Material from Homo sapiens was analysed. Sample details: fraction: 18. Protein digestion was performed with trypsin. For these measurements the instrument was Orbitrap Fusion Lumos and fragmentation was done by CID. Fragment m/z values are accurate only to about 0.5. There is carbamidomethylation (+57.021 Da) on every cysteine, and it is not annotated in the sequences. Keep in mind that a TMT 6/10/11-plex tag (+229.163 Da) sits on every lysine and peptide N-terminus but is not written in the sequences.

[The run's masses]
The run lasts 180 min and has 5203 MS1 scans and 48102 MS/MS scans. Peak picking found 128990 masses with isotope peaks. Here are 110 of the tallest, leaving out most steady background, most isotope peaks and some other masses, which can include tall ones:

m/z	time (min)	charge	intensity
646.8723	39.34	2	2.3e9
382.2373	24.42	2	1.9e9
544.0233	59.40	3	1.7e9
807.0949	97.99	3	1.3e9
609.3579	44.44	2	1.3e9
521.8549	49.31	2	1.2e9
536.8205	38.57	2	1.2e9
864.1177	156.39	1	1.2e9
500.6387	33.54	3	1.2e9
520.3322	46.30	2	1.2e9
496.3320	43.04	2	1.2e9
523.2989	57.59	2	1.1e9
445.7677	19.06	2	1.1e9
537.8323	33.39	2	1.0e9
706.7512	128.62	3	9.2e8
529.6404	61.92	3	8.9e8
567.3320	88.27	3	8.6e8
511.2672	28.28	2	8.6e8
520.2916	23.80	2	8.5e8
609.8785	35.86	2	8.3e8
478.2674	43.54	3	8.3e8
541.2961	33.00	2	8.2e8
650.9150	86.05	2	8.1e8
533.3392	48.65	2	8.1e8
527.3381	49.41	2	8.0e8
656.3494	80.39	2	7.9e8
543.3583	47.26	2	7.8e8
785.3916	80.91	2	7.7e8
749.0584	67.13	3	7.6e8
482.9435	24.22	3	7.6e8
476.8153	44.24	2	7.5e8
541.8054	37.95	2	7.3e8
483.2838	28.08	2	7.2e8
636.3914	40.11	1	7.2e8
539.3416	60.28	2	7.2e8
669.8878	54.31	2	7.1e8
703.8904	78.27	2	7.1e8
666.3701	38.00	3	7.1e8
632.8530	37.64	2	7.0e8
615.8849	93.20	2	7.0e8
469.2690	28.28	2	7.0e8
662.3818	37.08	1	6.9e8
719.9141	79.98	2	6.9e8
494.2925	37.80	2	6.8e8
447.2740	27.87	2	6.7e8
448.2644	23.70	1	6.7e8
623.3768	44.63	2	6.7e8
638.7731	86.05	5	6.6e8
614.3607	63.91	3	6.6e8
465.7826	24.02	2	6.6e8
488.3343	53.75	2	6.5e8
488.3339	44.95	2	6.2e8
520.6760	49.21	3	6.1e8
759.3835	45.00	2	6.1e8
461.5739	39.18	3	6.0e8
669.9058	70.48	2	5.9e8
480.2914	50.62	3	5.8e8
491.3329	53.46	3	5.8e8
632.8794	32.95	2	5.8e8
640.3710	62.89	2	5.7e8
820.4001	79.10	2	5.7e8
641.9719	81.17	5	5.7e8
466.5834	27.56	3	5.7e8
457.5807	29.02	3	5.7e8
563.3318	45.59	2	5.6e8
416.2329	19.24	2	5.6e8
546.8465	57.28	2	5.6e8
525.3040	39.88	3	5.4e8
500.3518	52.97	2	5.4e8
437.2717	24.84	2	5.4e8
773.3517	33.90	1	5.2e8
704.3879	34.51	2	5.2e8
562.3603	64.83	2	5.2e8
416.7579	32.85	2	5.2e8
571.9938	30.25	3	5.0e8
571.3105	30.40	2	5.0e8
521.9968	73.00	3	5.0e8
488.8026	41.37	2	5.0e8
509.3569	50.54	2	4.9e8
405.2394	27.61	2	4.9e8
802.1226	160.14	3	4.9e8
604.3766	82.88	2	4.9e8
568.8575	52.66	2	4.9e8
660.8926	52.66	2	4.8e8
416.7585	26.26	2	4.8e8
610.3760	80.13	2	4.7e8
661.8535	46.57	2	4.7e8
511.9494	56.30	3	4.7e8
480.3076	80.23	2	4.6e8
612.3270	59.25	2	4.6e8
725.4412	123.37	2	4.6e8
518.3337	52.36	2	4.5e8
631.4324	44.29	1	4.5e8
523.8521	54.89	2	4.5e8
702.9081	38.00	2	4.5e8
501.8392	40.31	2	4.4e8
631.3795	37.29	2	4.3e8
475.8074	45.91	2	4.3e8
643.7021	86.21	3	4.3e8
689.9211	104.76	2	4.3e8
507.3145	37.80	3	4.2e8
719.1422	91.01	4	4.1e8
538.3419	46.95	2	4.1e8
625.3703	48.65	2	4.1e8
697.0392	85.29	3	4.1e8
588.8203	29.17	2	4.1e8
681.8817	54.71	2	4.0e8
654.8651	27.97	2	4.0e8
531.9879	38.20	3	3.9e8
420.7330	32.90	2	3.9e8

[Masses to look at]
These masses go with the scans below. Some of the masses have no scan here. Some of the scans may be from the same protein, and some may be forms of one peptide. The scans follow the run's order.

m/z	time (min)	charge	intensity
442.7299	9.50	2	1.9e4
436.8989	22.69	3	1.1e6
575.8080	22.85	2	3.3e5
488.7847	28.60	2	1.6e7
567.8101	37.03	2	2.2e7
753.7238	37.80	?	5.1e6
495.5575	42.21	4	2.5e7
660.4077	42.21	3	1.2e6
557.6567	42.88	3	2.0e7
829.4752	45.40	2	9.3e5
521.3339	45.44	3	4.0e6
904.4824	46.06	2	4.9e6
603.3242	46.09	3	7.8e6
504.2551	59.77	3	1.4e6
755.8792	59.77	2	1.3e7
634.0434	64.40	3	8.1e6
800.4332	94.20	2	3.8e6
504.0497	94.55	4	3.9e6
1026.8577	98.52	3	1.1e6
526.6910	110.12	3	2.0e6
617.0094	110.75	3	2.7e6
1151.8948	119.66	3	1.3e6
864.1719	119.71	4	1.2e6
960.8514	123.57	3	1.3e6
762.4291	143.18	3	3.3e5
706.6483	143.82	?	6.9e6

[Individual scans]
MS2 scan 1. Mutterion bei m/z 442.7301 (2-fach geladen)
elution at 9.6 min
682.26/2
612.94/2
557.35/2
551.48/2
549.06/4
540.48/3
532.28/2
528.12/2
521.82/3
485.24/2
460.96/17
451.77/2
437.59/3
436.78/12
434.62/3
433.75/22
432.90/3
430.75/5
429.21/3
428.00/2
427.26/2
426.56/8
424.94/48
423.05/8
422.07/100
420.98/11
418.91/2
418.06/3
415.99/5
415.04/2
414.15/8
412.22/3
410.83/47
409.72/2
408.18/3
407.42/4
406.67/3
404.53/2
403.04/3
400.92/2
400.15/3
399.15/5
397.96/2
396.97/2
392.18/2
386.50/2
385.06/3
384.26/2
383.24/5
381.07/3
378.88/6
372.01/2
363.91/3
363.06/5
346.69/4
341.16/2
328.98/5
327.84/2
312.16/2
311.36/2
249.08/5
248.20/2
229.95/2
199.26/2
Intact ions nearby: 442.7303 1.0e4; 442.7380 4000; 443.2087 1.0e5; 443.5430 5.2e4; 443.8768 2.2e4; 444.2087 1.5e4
Marked peaks: -
Proposed peptide: none found

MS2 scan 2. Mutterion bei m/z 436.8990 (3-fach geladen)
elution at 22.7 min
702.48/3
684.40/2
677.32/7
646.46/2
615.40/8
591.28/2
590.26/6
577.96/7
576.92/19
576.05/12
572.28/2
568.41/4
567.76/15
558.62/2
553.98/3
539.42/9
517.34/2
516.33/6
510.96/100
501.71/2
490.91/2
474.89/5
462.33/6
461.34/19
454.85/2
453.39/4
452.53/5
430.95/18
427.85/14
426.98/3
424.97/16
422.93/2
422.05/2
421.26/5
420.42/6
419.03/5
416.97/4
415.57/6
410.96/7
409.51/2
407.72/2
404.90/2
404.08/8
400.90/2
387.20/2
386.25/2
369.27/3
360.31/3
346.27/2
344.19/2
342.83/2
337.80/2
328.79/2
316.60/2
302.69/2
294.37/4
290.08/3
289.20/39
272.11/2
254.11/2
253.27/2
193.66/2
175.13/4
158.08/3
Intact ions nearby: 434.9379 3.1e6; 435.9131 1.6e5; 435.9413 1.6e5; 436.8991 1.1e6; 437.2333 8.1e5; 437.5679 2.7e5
Marked peaks: [(175.13, "y1+"), (289.20, "y3+"), (404.08, "y4+"), (461.34, "y5+"), (590.26, "y6+"), (677.32, "y7+"), (424.97, "b5++"), (510.96, "b7++"), (539.42, "b8++"), (567.76, "b9++"), (158.08, "y1-NH3+"), (516.33, "b2-NH3+"), (615.40, "b3-NH3+"), (702.48, "b4-NH3+"), (430.95, "precursor-H2O+++"), (404.90, "y4+ isotope"), (517.34, "b2-NH3+ isotope"), (591.28, "y6+ isotope")]
Proposed peptide: RFVSEGDGGR
Confidence: confident
Source protein: Programmed cell death protein 4 (PDCD4, Q53EL6)

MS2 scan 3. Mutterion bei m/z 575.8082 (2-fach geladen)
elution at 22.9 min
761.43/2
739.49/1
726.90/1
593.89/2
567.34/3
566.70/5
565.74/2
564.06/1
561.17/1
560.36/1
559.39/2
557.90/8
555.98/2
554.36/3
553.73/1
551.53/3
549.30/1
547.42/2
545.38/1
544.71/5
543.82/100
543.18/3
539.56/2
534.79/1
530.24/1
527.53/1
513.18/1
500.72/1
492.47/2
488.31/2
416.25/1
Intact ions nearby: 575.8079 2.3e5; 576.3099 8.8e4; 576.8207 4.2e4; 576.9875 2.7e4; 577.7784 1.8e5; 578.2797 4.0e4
Marked peaks: -
Proposed peptide: AM(+15.99)EIASQR
Confidence: tentative
Source protein: Serine/threonine-protein kinase RIO1 (RIOK1, Q9BRS2), if the peptide is right

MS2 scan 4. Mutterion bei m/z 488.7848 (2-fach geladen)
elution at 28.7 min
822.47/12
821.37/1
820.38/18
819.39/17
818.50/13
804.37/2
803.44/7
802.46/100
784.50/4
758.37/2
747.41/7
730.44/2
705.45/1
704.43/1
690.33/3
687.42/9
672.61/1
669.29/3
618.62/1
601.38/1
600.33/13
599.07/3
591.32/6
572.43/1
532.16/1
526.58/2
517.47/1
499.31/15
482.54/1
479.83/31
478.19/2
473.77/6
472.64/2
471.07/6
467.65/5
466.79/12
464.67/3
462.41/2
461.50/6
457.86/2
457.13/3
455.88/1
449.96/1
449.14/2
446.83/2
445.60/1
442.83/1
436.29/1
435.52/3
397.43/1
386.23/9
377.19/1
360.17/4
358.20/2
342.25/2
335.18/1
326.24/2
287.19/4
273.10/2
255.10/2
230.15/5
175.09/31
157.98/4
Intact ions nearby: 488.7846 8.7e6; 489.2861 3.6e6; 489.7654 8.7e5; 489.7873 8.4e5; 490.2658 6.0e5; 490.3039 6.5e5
Marked peaks: [(175.09, "y1+"), (478.19, "y4+"), (591.32, "y5+"), (690.33, "y6+"), (287.19, "b1+"), (386.23, "b2+"), (499.31, "b3+"), (600.33, "b4+"), (687.42, "b5+"), (802.46, "b6+"), (157.98, "y1-NH3+"), (273.10, "y2-NH3+"), (360.17, "y3-NH3+"), (784.50, "b6-H2O+"), (358.20, "a2+"), (479.83, "precursor-H2O++"), (601.38, "b4+ isotope"), (803.44, "b6+ isotope")]
Proposed peptide: GVLTSDR
Confidence: confident
Source protein: Pleckstrin homology-like domain family A member 2 (PHLDA2, Q53GA4)

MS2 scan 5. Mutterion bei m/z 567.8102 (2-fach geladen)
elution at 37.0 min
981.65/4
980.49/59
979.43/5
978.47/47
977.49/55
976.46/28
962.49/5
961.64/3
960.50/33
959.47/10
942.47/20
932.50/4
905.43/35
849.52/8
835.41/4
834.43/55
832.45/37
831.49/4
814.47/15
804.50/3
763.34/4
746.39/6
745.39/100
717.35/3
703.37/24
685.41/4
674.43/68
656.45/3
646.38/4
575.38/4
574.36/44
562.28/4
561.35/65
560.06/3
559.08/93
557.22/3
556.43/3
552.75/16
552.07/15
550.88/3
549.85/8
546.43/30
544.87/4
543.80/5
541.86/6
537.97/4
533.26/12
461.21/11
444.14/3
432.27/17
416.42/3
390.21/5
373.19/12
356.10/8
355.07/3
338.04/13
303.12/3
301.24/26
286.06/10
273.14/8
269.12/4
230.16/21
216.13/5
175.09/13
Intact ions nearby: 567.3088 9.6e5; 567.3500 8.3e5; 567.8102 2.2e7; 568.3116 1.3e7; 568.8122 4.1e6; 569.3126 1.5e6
Marked peaks: [(175.09, "y1+"), (303.12, "y2+"), (390.21, "y3+"), (461.21, "y4+"), (574.36, "y5+"), (703.37, "y6+"), (834.43, "y7+"), (301.24, "b1+"), (432.27, "b2+"), (561.35, "b3+"), (674.43, "b4+"), (745.39, "b5+"), (832.45, "b6+"), (960.50, "b7+"), (373.19, "y3-NH3+"), (556.43, "y5-H2O+"), (685.41, "y6-H2O+"), (656.45, "b4-H2O+"), (814.47, "b6-H2O+"), (942.47, "b7-H2O+"), (273.14, "a1+"), (533.26, "a3+"), (646.38, "a4+"), (804.50, "a6+"), (932.50, "a7+"), (559.08, "precursor-H2O++"), (562.28, "b3+ isotope"), (575.38, "y5+ isotope"), (746.39, "b5+ isotope"), (835.41, "y7+ isotope"), (961.64, "b7+ isotope")]
Proposed peptide: AMEIASQR
Confidence: confident
Source protein: Serine/threonine-protein kinase RIO1 (RIOK1, Q9BRS2)

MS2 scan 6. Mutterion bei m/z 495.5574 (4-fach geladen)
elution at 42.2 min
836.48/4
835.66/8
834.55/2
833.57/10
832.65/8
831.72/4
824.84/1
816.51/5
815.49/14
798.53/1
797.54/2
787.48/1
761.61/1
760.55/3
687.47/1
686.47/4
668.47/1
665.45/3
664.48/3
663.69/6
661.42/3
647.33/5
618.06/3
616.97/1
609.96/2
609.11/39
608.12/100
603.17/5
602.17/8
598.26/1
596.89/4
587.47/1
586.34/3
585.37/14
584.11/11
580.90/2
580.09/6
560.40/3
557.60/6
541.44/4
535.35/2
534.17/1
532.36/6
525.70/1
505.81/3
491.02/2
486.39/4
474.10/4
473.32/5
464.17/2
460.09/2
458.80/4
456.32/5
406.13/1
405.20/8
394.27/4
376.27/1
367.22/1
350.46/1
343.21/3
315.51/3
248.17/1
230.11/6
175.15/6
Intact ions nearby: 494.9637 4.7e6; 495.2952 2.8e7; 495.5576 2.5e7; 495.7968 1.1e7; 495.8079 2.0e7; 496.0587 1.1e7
Marked peaks: [(532.36, "y5++"), (596.89, "y6++"), (661.42, "y7++"), (458.80, "b4++")]
Proposed peptide: AKEEGSWKK
Confidence: fairly confident
Source protein: Sodium/potassium-transporting ATPase subunit beta-1 (ATP1B1, P05026)

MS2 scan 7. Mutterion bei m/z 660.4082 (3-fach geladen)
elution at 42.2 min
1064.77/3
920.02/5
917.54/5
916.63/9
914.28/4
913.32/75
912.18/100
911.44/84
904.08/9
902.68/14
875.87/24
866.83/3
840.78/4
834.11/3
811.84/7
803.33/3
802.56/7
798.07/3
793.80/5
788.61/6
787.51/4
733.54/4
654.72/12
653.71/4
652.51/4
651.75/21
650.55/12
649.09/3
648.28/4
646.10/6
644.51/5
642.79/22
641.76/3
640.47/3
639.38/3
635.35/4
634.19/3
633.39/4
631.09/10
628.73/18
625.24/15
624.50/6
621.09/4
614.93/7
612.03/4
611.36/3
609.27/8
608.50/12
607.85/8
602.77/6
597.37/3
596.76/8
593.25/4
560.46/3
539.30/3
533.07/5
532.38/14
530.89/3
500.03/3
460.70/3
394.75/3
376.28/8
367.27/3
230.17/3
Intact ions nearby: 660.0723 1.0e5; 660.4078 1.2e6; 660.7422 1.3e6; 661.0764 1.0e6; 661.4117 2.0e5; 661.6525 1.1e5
Marked peaks: [(376.28, "y1+"), (733.54, "y2+"), (532.38, "y5++"), (596.76, "y6++"), (787.51, "b3+"), (916.63, "b4+"), (530.89, "b6++"), (802.56, "b8++"), (902.68, "y3-NH3+"), (654.72, "precursor-H2O+++"), (917.54, "b4+ isotope")]
Proposed peptide: AKEEGSWKK
Confidence: fairly confident
Source protein: Sodium/potassium-transporting ATPase subunit beta-1 (ATP1B1, P05026)

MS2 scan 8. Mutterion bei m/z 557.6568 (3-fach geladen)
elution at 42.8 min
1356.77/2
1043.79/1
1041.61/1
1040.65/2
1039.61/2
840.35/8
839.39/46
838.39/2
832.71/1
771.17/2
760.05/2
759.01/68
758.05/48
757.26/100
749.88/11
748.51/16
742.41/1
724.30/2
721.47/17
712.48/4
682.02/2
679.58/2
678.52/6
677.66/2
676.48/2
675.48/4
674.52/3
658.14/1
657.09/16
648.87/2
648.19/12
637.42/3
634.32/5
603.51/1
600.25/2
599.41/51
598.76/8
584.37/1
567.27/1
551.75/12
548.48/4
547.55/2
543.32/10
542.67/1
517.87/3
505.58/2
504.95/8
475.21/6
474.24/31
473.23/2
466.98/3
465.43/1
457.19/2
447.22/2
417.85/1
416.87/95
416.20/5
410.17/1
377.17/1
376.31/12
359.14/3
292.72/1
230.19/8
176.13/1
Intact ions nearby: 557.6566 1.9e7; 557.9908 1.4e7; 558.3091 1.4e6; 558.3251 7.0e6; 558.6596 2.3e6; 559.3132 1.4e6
Marked peaks: [(376.31, "y1+"), (416.87, "y3++"), (517.87, "y5++"), (599.41, "y6++"), (657.09, "y7++"), (359.14, "b1+"), (637.42, "b3+"), (724.30, "b4+"), (839.39, "b5+"), (598.76, "b6++"), (474.24, "b2+ or y4++"), (648.19, "b7++ or y7-H2O++"), (551.75, "precursor-H2O+++"), (377.17, "y1+ isotope"), (840.35, "b5+ isotope")]
Proposed peptide: EDYSDKVK
Confidence: confident
Source protein: Cyclin-dependent kinase 11A (CDK11A, Q9UQ88) (or a close relative)

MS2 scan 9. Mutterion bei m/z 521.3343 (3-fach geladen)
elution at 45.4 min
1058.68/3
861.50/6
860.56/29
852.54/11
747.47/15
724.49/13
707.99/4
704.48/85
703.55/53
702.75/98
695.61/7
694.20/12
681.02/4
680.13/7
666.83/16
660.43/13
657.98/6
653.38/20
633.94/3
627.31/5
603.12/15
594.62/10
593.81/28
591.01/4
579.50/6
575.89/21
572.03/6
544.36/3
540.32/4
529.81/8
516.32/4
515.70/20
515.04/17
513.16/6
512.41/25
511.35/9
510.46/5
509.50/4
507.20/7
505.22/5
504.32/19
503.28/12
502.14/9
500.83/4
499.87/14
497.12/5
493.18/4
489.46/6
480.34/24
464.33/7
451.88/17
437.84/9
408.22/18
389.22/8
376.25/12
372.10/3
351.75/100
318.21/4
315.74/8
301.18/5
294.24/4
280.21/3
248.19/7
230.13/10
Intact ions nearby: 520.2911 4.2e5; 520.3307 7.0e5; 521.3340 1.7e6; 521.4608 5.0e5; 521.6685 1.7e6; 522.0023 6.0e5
Marked peaks: [(376.25, "y1+"), (504.32, "y2+"), (660.43, "y4+"), (747.47, "y5+"), (860.56, "y6+"), (294.24, "b1++"), (351.75, "b2++"), (408.22, "b3++"), (451.88, "b4++"), (480.34, "b5++"), (1058.68, "b6+"), (529.81, "b6++"), (593.81, "b7++"), (515.70, "precursor-H2O+++"), (505.22, "y2+ isotope"), (861.50, "y6+ isotope")]
Proposed peptide: KDLSGVQK
Confidence: confident
Source protein: Serine/threonine-protein kinase RIO1 (RIOK1, Q9BRS2)

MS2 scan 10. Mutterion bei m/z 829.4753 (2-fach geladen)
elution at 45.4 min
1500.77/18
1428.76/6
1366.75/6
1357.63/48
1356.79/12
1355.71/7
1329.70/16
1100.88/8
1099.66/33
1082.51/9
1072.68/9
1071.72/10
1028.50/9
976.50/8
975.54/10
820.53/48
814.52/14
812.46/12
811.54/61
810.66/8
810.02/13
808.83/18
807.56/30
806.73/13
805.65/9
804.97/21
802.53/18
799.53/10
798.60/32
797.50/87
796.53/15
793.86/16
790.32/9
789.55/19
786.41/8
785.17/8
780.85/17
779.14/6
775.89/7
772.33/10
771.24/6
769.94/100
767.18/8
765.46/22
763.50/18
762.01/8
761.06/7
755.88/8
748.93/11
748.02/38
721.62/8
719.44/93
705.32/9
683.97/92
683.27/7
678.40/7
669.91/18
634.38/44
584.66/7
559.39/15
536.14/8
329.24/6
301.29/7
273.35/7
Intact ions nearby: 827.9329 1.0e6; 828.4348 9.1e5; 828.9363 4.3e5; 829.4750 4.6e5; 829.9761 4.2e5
Marked peaks: [(559.39, "y6+"), (1329.70, "y13+"), (329.24, "b1+"), (1028.50, "b7+"), (1099.66, "b8+"), (634.38, "b10++"), (1366.75, "b11+"), (683.97, "b11++"), (719.44, "b12++"), (769.94, "b13++"), (1082.51, "b8-NH3+"), (301.29, "a1+"), (1071.72, "a8+"), (820.53, "precursor-H2O++")]
Proposed peptide: VSVQRTQAPAVATT
Confidence: confident
Source protein: Small ribosomal subunit protein uS5 (RPS2, P15880)

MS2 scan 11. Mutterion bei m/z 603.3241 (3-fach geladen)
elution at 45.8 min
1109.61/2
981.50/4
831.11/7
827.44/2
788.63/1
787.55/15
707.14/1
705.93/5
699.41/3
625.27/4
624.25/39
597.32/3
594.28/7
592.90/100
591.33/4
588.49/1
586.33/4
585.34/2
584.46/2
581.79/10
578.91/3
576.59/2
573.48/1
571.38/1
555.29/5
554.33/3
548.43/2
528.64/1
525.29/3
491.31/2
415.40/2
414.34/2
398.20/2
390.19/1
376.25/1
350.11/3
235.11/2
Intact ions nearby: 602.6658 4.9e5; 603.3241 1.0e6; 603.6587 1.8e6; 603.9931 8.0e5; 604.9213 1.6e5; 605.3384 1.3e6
Marked peaks: [(235.11, "y2+"), (398.20, "y3+"), (624.25, "y5+"), (981.50, "y6+"), (491.31, "y6++"), (1109.61, "y7+"), (555.29, "y7++"), (586.33, "b3+"), (699.41, "b4+"), (827.44, "b5+"), (414.34, "b5++"), (592.90, "b6++"), (705.93, "b8++"), (787.55, "b9++"), (831.11, "b10++"), (597.32, "precursor-H2O+++"), (625.27, "y5+ isotope")]
Proposed peptide: NQNIQKPEYSE
Confidence: confident
Source protein: Mitochondrial genome maintenance exonuclease 1 (MGME1, Q9BQP7)

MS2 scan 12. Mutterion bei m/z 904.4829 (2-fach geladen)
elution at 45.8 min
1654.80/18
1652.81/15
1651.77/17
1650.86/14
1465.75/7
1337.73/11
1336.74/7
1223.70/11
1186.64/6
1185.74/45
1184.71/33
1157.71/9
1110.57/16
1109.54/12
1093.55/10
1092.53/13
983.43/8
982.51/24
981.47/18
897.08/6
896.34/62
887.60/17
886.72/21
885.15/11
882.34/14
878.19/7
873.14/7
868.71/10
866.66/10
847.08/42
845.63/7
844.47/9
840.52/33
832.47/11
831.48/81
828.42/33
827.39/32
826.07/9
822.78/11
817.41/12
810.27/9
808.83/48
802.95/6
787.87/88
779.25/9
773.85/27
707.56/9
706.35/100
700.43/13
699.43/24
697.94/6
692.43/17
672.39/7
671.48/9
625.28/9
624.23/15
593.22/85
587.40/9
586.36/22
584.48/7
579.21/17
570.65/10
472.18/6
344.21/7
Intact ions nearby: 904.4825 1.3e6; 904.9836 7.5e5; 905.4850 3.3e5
Same neutral mass as scan 11, at another charge and at about the same time. The peaks in common include scan 11's b3+, b4+, b5+, y5+, y6+ and y7+.
Marked peaks: [(624.23, "y5+"), (981.47, "y6+"), (1109.54, "y7+"), (1336.74, "y9+"), (344.21, "b1+"), (472.18, "b2+"), (586.36, "b3+"), (699.43, "b4+"), (827.39, "b5+"), (1184.71, "b6+"), (1092.53, "y7-NH3+"), (671.48, "a4+"), (896.34, "precursor-NH3++"), (587.40, "b3+ isotope"), (700.43, "b4+ isotope"), (1093.55, "y7-NH3+ isotope")]
Proposed peptide: NQNIQKPEYSE
Confidence: confident
Source protein: Mitochondrial genome maintenance exonuclease 1 (MGME1, Q9BQP7)

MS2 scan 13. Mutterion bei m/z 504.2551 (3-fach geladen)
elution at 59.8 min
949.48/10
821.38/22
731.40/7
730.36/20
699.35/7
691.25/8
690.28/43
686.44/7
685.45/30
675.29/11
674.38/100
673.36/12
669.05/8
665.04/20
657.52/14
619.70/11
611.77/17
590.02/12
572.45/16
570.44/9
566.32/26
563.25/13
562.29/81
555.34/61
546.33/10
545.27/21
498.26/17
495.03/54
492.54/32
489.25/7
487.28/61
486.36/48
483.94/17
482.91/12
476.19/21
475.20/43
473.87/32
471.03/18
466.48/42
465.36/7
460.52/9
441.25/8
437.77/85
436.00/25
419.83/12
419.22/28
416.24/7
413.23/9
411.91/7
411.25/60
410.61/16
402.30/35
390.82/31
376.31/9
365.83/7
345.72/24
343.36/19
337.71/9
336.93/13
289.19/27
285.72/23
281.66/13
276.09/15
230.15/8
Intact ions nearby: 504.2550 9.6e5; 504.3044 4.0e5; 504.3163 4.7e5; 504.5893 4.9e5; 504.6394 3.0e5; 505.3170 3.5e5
Marked peaks: [(289.19, "y2+"), (402.30, "y3+"), (562.29, "y4+"), (281.66, "y4++"), (690.28, "y5+"), (345.72, "y5++"), (419.22, "y6++"), (483.94, "y7++"), (416.24, "b2+"), (674.38, "b4+"), (821.38, "b5+"), (411.25, "b5++"), (949.48, "b6+"), (475.20, "b6++"), (555.34, "b7++"), (611.77, "b8++"), (669.05, "b9++"), (673.36, "y5-NH3+"), (466.48, "b6-H2O++"), (545.27, "b3+ or y4-NH3+"), (498.26, "precursor-H2O+++"), (563.25, "y4+ isotope"), (675.29, "b4+ isotope"), (691.25, "y5+ isotope")]
Proposed peptide: SVEEFQCLNR
Confidence: confident
Source protein: Cyclin-dependent kinase 11A (CDK11A, Q9UQ88) (or a close relative)

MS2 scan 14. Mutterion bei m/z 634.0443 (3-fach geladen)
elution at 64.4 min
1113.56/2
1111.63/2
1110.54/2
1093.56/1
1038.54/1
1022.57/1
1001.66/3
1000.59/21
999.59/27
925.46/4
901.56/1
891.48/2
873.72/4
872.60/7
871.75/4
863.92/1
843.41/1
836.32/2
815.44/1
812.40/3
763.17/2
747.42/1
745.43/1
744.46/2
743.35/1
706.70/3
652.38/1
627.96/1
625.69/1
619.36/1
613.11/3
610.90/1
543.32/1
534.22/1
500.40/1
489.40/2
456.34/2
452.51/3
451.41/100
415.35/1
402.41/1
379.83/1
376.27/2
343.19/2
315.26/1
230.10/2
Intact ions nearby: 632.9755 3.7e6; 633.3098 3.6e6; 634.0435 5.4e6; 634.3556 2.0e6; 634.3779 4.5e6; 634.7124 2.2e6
Marked peaks: [(376.27, "y1+"), (489.40, "y2+"), (999.59, "y6+"), (451.41, "b4++"), (706.70, "b8++"), (763.17, "b9++"), (1000.59, "y6+ isotope")]
Proposed peptide: AKQDPSYYLK
Confidence: fairly confident
Source protein: RING-type E3 ubiquitin-protein ligase PPIL2 (PPIL2, Q13356)

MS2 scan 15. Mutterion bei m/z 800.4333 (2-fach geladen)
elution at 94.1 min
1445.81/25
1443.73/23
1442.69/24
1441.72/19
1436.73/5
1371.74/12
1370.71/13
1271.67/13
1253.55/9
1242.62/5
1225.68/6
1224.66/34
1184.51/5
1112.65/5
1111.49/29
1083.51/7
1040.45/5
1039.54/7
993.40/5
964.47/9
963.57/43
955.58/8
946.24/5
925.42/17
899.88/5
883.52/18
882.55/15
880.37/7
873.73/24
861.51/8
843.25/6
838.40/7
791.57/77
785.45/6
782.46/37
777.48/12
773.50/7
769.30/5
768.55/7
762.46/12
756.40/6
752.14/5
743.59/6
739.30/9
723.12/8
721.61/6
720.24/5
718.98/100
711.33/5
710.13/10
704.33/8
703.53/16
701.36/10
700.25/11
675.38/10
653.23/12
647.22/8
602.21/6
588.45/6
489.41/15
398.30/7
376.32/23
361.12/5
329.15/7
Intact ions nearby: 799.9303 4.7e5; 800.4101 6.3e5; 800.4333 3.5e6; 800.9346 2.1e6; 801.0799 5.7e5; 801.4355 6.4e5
Marked peaks: -
Proposed peptide: unknown

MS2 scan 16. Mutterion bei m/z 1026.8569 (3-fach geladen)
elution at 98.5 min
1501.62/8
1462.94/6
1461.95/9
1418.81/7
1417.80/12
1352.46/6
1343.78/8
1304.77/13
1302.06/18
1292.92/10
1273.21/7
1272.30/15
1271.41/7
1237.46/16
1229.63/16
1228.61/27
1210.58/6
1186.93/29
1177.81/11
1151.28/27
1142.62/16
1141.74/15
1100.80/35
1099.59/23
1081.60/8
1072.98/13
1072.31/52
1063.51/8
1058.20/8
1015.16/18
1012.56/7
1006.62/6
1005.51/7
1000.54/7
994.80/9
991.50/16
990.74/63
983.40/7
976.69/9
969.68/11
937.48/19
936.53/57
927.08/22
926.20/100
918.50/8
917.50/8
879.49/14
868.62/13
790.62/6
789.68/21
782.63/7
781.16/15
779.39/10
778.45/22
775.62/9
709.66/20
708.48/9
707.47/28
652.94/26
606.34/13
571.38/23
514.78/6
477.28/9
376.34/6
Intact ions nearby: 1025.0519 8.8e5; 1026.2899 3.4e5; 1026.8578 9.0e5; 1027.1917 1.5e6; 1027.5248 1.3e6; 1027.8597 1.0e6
Marked peaks: [(376.34, "y1+"), (477.28, "y2+"), (606.34, "y3+"), (707.47, "y4+"), (778.45, "y5+"), (879.49, "y6+"), (936.53, "y7+"), (1099.59, "y8+"), (1228.61, "y9+"), (1501.62, "y12+"), (969.68, "y15++"), (514.78, "b6++"), (1141.74, "b7+"), (571.38, "b7++"), (1304.77, "b8+"), (652.94, "b8++"), (1417.80, "b9+"), (709.66, "b9++"), (789.68, "b10++"), (868.62, "b12++"), (926.20, "b13++"), (990.74, "b14++"), (1072.31, "b15++"), (1100.80, "b16++"), (1151.28, "b17++"), (1186.93, "b18++"), (1237.46, "b19++"), (1302.06, "b20++"), (1352.46, "b21++"), (1081.60, "y8-H2O+"), (1210.58, "y9-H2O+"), (1177.81, "b18-H2O++"), (1000.54, "a6+"), (1063.51, "b15-NH3++ or b15-H2O++"), (708.48, "y4+ isotope"), (779.39, "y5+ isotope"), (937.48, "y7+ isotope"), (1229.63, "y9+ isotope"), (1418.81, "b9+ isotope")]
Proposed peptide: LRQWNTLYLCGTDEYGTATETK
Confidence: confident
Source protein: Methionine--tRNA ligase, cytoplasmic (MARS1, P56192)

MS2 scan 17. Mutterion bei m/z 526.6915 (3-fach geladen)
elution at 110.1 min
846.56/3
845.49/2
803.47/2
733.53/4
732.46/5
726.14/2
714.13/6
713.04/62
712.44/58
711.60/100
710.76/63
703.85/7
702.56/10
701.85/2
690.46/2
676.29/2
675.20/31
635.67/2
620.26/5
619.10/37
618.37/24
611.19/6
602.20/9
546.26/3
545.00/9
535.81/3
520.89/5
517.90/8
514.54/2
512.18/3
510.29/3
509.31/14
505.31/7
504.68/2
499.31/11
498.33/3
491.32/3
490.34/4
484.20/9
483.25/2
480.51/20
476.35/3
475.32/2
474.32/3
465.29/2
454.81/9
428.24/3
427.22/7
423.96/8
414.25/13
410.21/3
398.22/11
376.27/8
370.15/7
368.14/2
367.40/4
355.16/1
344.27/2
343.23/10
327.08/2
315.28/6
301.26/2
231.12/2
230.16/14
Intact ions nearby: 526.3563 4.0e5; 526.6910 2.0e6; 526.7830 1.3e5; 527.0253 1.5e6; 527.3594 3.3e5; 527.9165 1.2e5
Marked peaks: [(376.27, "y1+"), (846.56, "y3+"), (480.51, "y4++"), (545.00, "y5++"), (618.37, "y6++"), (343.23, "b1+"), (490.34, "b2+"), (732.46, "b4+"), (845.49, "b5+"), (602.20, "b6++"), (414.25, "b5-H2O++"), (315.28, "a1+")]
Proposed peptide: LFEILKK
Confidence: confident
Source protein: Threonine--tRNA ligase 2, cytoplasmic (TARS3, A2RTX5)

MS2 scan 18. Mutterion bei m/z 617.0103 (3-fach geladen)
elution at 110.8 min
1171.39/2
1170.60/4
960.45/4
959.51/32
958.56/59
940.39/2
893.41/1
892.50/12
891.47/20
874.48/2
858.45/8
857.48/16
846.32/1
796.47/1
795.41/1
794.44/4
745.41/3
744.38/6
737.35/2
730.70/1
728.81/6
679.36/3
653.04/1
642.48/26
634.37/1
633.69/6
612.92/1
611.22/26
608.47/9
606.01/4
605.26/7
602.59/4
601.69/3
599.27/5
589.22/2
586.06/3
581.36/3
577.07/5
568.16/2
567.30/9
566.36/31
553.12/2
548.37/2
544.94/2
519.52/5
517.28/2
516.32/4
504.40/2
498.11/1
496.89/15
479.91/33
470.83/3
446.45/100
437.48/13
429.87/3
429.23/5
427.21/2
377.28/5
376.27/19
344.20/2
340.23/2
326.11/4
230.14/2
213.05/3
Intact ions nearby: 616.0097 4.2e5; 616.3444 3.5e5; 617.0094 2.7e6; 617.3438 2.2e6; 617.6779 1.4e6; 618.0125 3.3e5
Marked peaks: [(376.27, "y1+"), (566.36, "y2+"), (679.36, "y3+"), (340.23, "y3++"), (794.44, "y4+"), (891.47, "y5+"), (446.45, "y5++"), (496.89, "y6++"), (581.36, "b3+"), (744.38, "b4+"), (857.48, "b5+"), (429.23, "b5++"), (958.56, "b6+"), (479.91, "b6++"), (1170.60, "b8+"), (586.06, "b8++"), (642.48, "b9++"), (437.48, "y5-H2O++"), (470.83, "b6-H2O++"), (611.22, "precursor-H2O+++"), (377.28, "y1+ isotope"), (567.30, "y2+ isotope"), (745.41, "b4+ isotope"), (795.41, "y4+ isotope"), (858.45, "b5+ isotope"), (892.50, "y5+ isotope"), (959.51, "b6+ isotope")]
Proposed peptide: TYSYLTPDLW(+3.99)K
Confidence: fairly confident
Source protein: Small ribosomal subunit protein uS5 (RPS2, P15880)

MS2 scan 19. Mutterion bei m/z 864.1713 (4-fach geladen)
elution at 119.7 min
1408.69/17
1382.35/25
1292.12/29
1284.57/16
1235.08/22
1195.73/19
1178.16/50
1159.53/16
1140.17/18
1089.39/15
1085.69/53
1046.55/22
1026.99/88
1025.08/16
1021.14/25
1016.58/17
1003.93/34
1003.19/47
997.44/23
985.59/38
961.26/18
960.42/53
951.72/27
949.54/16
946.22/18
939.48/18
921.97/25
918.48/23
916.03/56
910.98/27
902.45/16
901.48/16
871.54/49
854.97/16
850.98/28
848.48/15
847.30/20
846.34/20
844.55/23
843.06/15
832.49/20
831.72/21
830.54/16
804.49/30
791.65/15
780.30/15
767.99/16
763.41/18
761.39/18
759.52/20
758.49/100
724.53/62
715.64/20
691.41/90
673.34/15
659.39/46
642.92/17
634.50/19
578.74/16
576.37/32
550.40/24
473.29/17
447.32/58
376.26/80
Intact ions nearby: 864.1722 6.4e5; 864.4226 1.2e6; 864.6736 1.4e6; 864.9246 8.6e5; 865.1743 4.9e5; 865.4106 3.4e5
Marked peaks: [(376.26, "y1+"), (447.32, "y2+"), (576.37, "y3+"), (691.41, "y4+"), (804.49, "y5+"), (918.48, "y6+"), (1046.55, "y7+"), (767.99, "y11++"), (939.48, "y14++"), (1003.93, "y15++"), (1085.69, "y16++"), (1178.16, "y18++"), (1235.08, "y19++"), (1292.12, "y20++"), (473.29, "b3+"), (659.39, "b4+"), (758.49, "b5+"), (871.54, "b6+"), (985.59, "b7+"), (1284.57, "b10+"), (724.53, "b11++"), (910.98, "b14++"), (960.42, "b15++"), (1025.08, "b16++"), (1089.39, "b17++"), (1140.17, "b18++"), (1382.35, "b22++"), (901.48, "y6-NH3+"), (844.55, "b13-H2O++"), (951.72, "b15-H2O++"), (1195.73, "b19-H2O++"), (759.52, "b5+ isotope")]
Proposed peptide: TAAWVLNNGQYEEDVEETEQNLDEAK
Confidence: confident
Source protein: Ras GTPase-activating protein nGAP (RASAL2, Q9UJF2)

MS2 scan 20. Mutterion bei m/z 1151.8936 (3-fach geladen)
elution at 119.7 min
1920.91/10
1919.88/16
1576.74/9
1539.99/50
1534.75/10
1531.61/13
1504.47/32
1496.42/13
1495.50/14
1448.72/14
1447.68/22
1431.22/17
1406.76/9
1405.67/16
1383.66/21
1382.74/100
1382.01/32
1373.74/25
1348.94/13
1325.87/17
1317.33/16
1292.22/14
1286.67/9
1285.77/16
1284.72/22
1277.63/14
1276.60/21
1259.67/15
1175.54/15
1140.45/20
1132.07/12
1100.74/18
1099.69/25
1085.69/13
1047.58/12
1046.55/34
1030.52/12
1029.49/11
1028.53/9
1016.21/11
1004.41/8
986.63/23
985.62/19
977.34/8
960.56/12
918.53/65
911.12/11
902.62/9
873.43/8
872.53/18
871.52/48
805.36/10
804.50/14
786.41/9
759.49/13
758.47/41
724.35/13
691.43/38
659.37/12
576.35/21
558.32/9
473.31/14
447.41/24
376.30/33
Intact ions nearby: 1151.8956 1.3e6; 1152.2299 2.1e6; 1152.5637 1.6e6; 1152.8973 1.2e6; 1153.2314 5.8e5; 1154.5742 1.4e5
The same neutral mass as scan 19, at another charge and at about the same time. Recurring here: scan 19's y3+, y4+, y5+, y6+, y7+, y15++, y16++ and y20++.
Marked peaks: [(376.30, "y1+"), (447.41, "y2+"), (576.35, "y3+"), (691.43, "y4+"), (804.50, "y5+"), (918.53, "y6+"), (1046.55, "y7+"), (1175.54, "y8+"), (1276.60, "y9+"), (1405.67, "y10+"), (1534.75, "y11+"), (1004.41, "y15++"), (1085.69, "y16++"), (1292.22, "y20++"), (1348.94, "y21++"), (473.31, "b3+"), (659.37, "b4+"), (758.47, "b5+"), (871.52, "b6+"), (985.62, "b7+"), (1099.69, "b8+"), (1284.72, "b10+"), (1447.68, "b11+"), (1576.74, "b12+"), (911.12, "b14++"), (1919.88, "b15+"), (960.56, "b15++"), (1325.87, "b21++"), (1382.01, "b22++"), (1504.47, "b24++"), (1539.99, "b25++"), (558.32, "y3-H2O+"), (786.41, "y5-H2O+"), (1028.53, "y7-H2O+"), (1029.49, "y7-NH3+"), (1016.21, "b16-H2O++"), (1140.45, "b18++ or y17-H2O++"), (1259.67, "y9-NH3+ or b20-H2O++"), (759.49, "b5+ isotope"), (872.53, "b6+ isotope"), (1047.58, "y7+ isotope"), (1100.74, "b8+ isotope"), (1277.63, "y9+ isotope"), (1285.77, "b10+ isotope"), (1406.76, "y10+ isotope"), (1448.72, "b11+ isotope"), (1920.91, "b15+ isotope")]
Proposed peptide: TAAWVLNNGQYEEDVEETEQNLDEAK
Confidence: confident
Source protein: Ras GTPase-activating protein nGAP (RASAL2, Q9UJF2)

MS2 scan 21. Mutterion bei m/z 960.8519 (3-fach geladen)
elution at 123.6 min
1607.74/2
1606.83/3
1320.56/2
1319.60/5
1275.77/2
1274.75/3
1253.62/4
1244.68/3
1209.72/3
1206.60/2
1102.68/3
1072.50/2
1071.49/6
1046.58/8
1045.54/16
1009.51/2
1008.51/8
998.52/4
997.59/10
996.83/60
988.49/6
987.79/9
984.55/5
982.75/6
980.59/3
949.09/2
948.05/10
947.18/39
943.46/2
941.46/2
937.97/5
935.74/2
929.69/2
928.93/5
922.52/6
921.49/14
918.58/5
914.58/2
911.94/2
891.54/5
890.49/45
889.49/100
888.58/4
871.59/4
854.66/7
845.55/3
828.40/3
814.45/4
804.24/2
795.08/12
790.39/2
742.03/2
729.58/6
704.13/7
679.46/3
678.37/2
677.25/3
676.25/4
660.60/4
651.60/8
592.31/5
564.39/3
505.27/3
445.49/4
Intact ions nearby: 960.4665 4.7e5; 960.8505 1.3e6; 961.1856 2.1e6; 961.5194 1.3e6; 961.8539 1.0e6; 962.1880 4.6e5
Marked peaks: [(679.46, "y4+"), (889.49, "y6+"), (988.49, "y7+"), (1045.54, "y8+"), (1274.75, "y10+"), (888.58, "y15++"), (505.27, "b2+"), (592.31, "b3+"), (790.39, "b5+"), (921.49, "b6+"), (1008.51, "b7+"), (1206.60, "b9+"), (1319.60, "b10+"), (1606.83, "b13+"), (918.58, "b15++"), (947.18, "b16++"), (996.83, "b17++"), (1209.72, "b21++"), (795.08, "b13-H2O++"), (937.97, "b16-H2O++"), (987.79, "b17-H2O++"), (890.49, "y6+ isotope"), (922.52, "b6+ isotope"), (1009.51, "b7+ isotope"), (1046.58, "y8+ isotope"), (1275.77, "y10+ isotope"), (1320.56, "b10+ isotope"), (1607.74, "b13+ isotope")]
Proposed peptide: QFSPTMSPTLSSITQGVPLDTSK
Confidence: confident
Source protein: CREB-regulated transcription coactivator 2 (CRTC2, Q53ET0)

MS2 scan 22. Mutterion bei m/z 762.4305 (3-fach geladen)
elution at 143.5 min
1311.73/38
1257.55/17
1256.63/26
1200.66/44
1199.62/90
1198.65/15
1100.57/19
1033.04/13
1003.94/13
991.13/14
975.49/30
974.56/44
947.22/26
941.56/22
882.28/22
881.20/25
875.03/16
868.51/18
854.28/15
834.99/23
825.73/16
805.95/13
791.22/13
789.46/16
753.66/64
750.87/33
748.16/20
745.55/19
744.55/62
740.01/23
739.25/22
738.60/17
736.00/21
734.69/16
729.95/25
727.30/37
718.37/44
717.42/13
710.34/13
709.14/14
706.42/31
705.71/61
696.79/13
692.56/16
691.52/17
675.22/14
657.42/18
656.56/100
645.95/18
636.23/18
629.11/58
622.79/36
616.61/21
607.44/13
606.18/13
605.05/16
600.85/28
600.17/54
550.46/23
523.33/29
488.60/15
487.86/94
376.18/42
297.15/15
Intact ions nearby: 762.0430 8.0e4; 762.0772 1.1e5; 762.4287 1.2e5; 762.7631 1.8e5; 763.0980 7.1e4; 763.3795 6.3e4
Marked peaks: -
Proposed peptide: no confident match

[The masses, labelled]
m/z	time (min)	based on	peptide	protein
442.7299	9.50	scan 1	not assigned	-
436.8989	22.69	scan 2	RFVSEGDGGR	PDCD4
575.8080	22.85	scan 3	AM(+15.99)EIASQR (uncertain)	RIOK1, if the peptide is right
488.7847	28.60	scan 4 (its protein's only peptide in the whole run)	GVLTSDR	PHLDA2 (rests on one peptide)
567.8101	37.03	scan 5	AMEIASQR	RIOK1
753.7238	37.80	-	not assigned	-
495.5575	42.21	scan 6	AKEEGSWKK	ATP1B1
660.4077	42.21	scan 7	AKEEGSWKK	ATP1B1
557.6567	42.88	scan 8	EDYSDKVK	CDK11A (or a close relative)
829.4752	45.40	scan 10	VSVQRTQAPAVATT	RPS2
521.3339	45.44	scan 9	KDLSGVQK	RIOK1
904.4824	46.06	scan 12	NQNIQKPEYSE	MGME1
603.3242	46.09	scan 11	NQNIQKPEYSE	MGME1
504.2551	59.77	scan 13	SVEEFQCLNR	CDK11A (or a close relative)
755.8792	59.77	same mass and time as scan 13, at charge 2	SVEEFQCLNR	CDK11A (or a close relative)
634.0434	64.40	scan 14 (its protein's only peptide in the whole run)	AKQDPSYYLK	PPIL2 (rests on one peptide)
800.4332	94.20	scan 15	not assigned	-
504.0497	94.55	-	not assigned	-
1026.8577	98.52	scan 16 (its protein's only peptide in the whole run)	LRQWNTLYLCGTDEYGTATETK	MARS1 (rests on one peptide)
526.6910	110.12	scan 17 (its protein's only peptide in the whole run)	LFEILKK	TARS3 (rests on one peptide)
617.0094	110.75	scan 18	TYSYLTPDLW(+3.99)K	RPS2
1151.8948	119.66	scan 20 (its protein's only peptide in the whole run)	TAAWVLNNGQYEEDVEETEQNLDEAK	RASAL2 (rests on one peptide)
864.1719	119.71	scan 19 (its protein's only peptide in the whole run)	TAAWVLNNGQYEEDVEETEQNLDEAK	RASAL2 (rests on one peptide)
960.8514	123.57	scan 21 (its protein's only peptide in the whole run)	QFSPTMSPTLSSITQGVPLDTSK	CRTC2 (rests on one peptide)
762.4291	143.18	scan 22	not assigned	-
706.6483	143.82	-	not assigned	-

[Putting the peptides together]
- Scans 5 and 9: 2 peptides of Serine/threonine-protein kinase RIO1 (RIOK1, Q9BRS2). These scans cover residues 402-409 and 474-481 of its 568 residues. Scan 3 may belong here too.
- Scans 8 and 13: 2 peptides of Cyclin-dependent kinase 11A (CDK11A, Q9UQ88). These scans cover residues 208-215 and 422-431 of its 783 residues. Each could also come from a close relative.
- Scans 10 and 18: 2 peptides of Small ribosomal subunit protein uS5 (RPS2, P15880). These scans cover residues 247-257 and 280-293 of its 293 residues.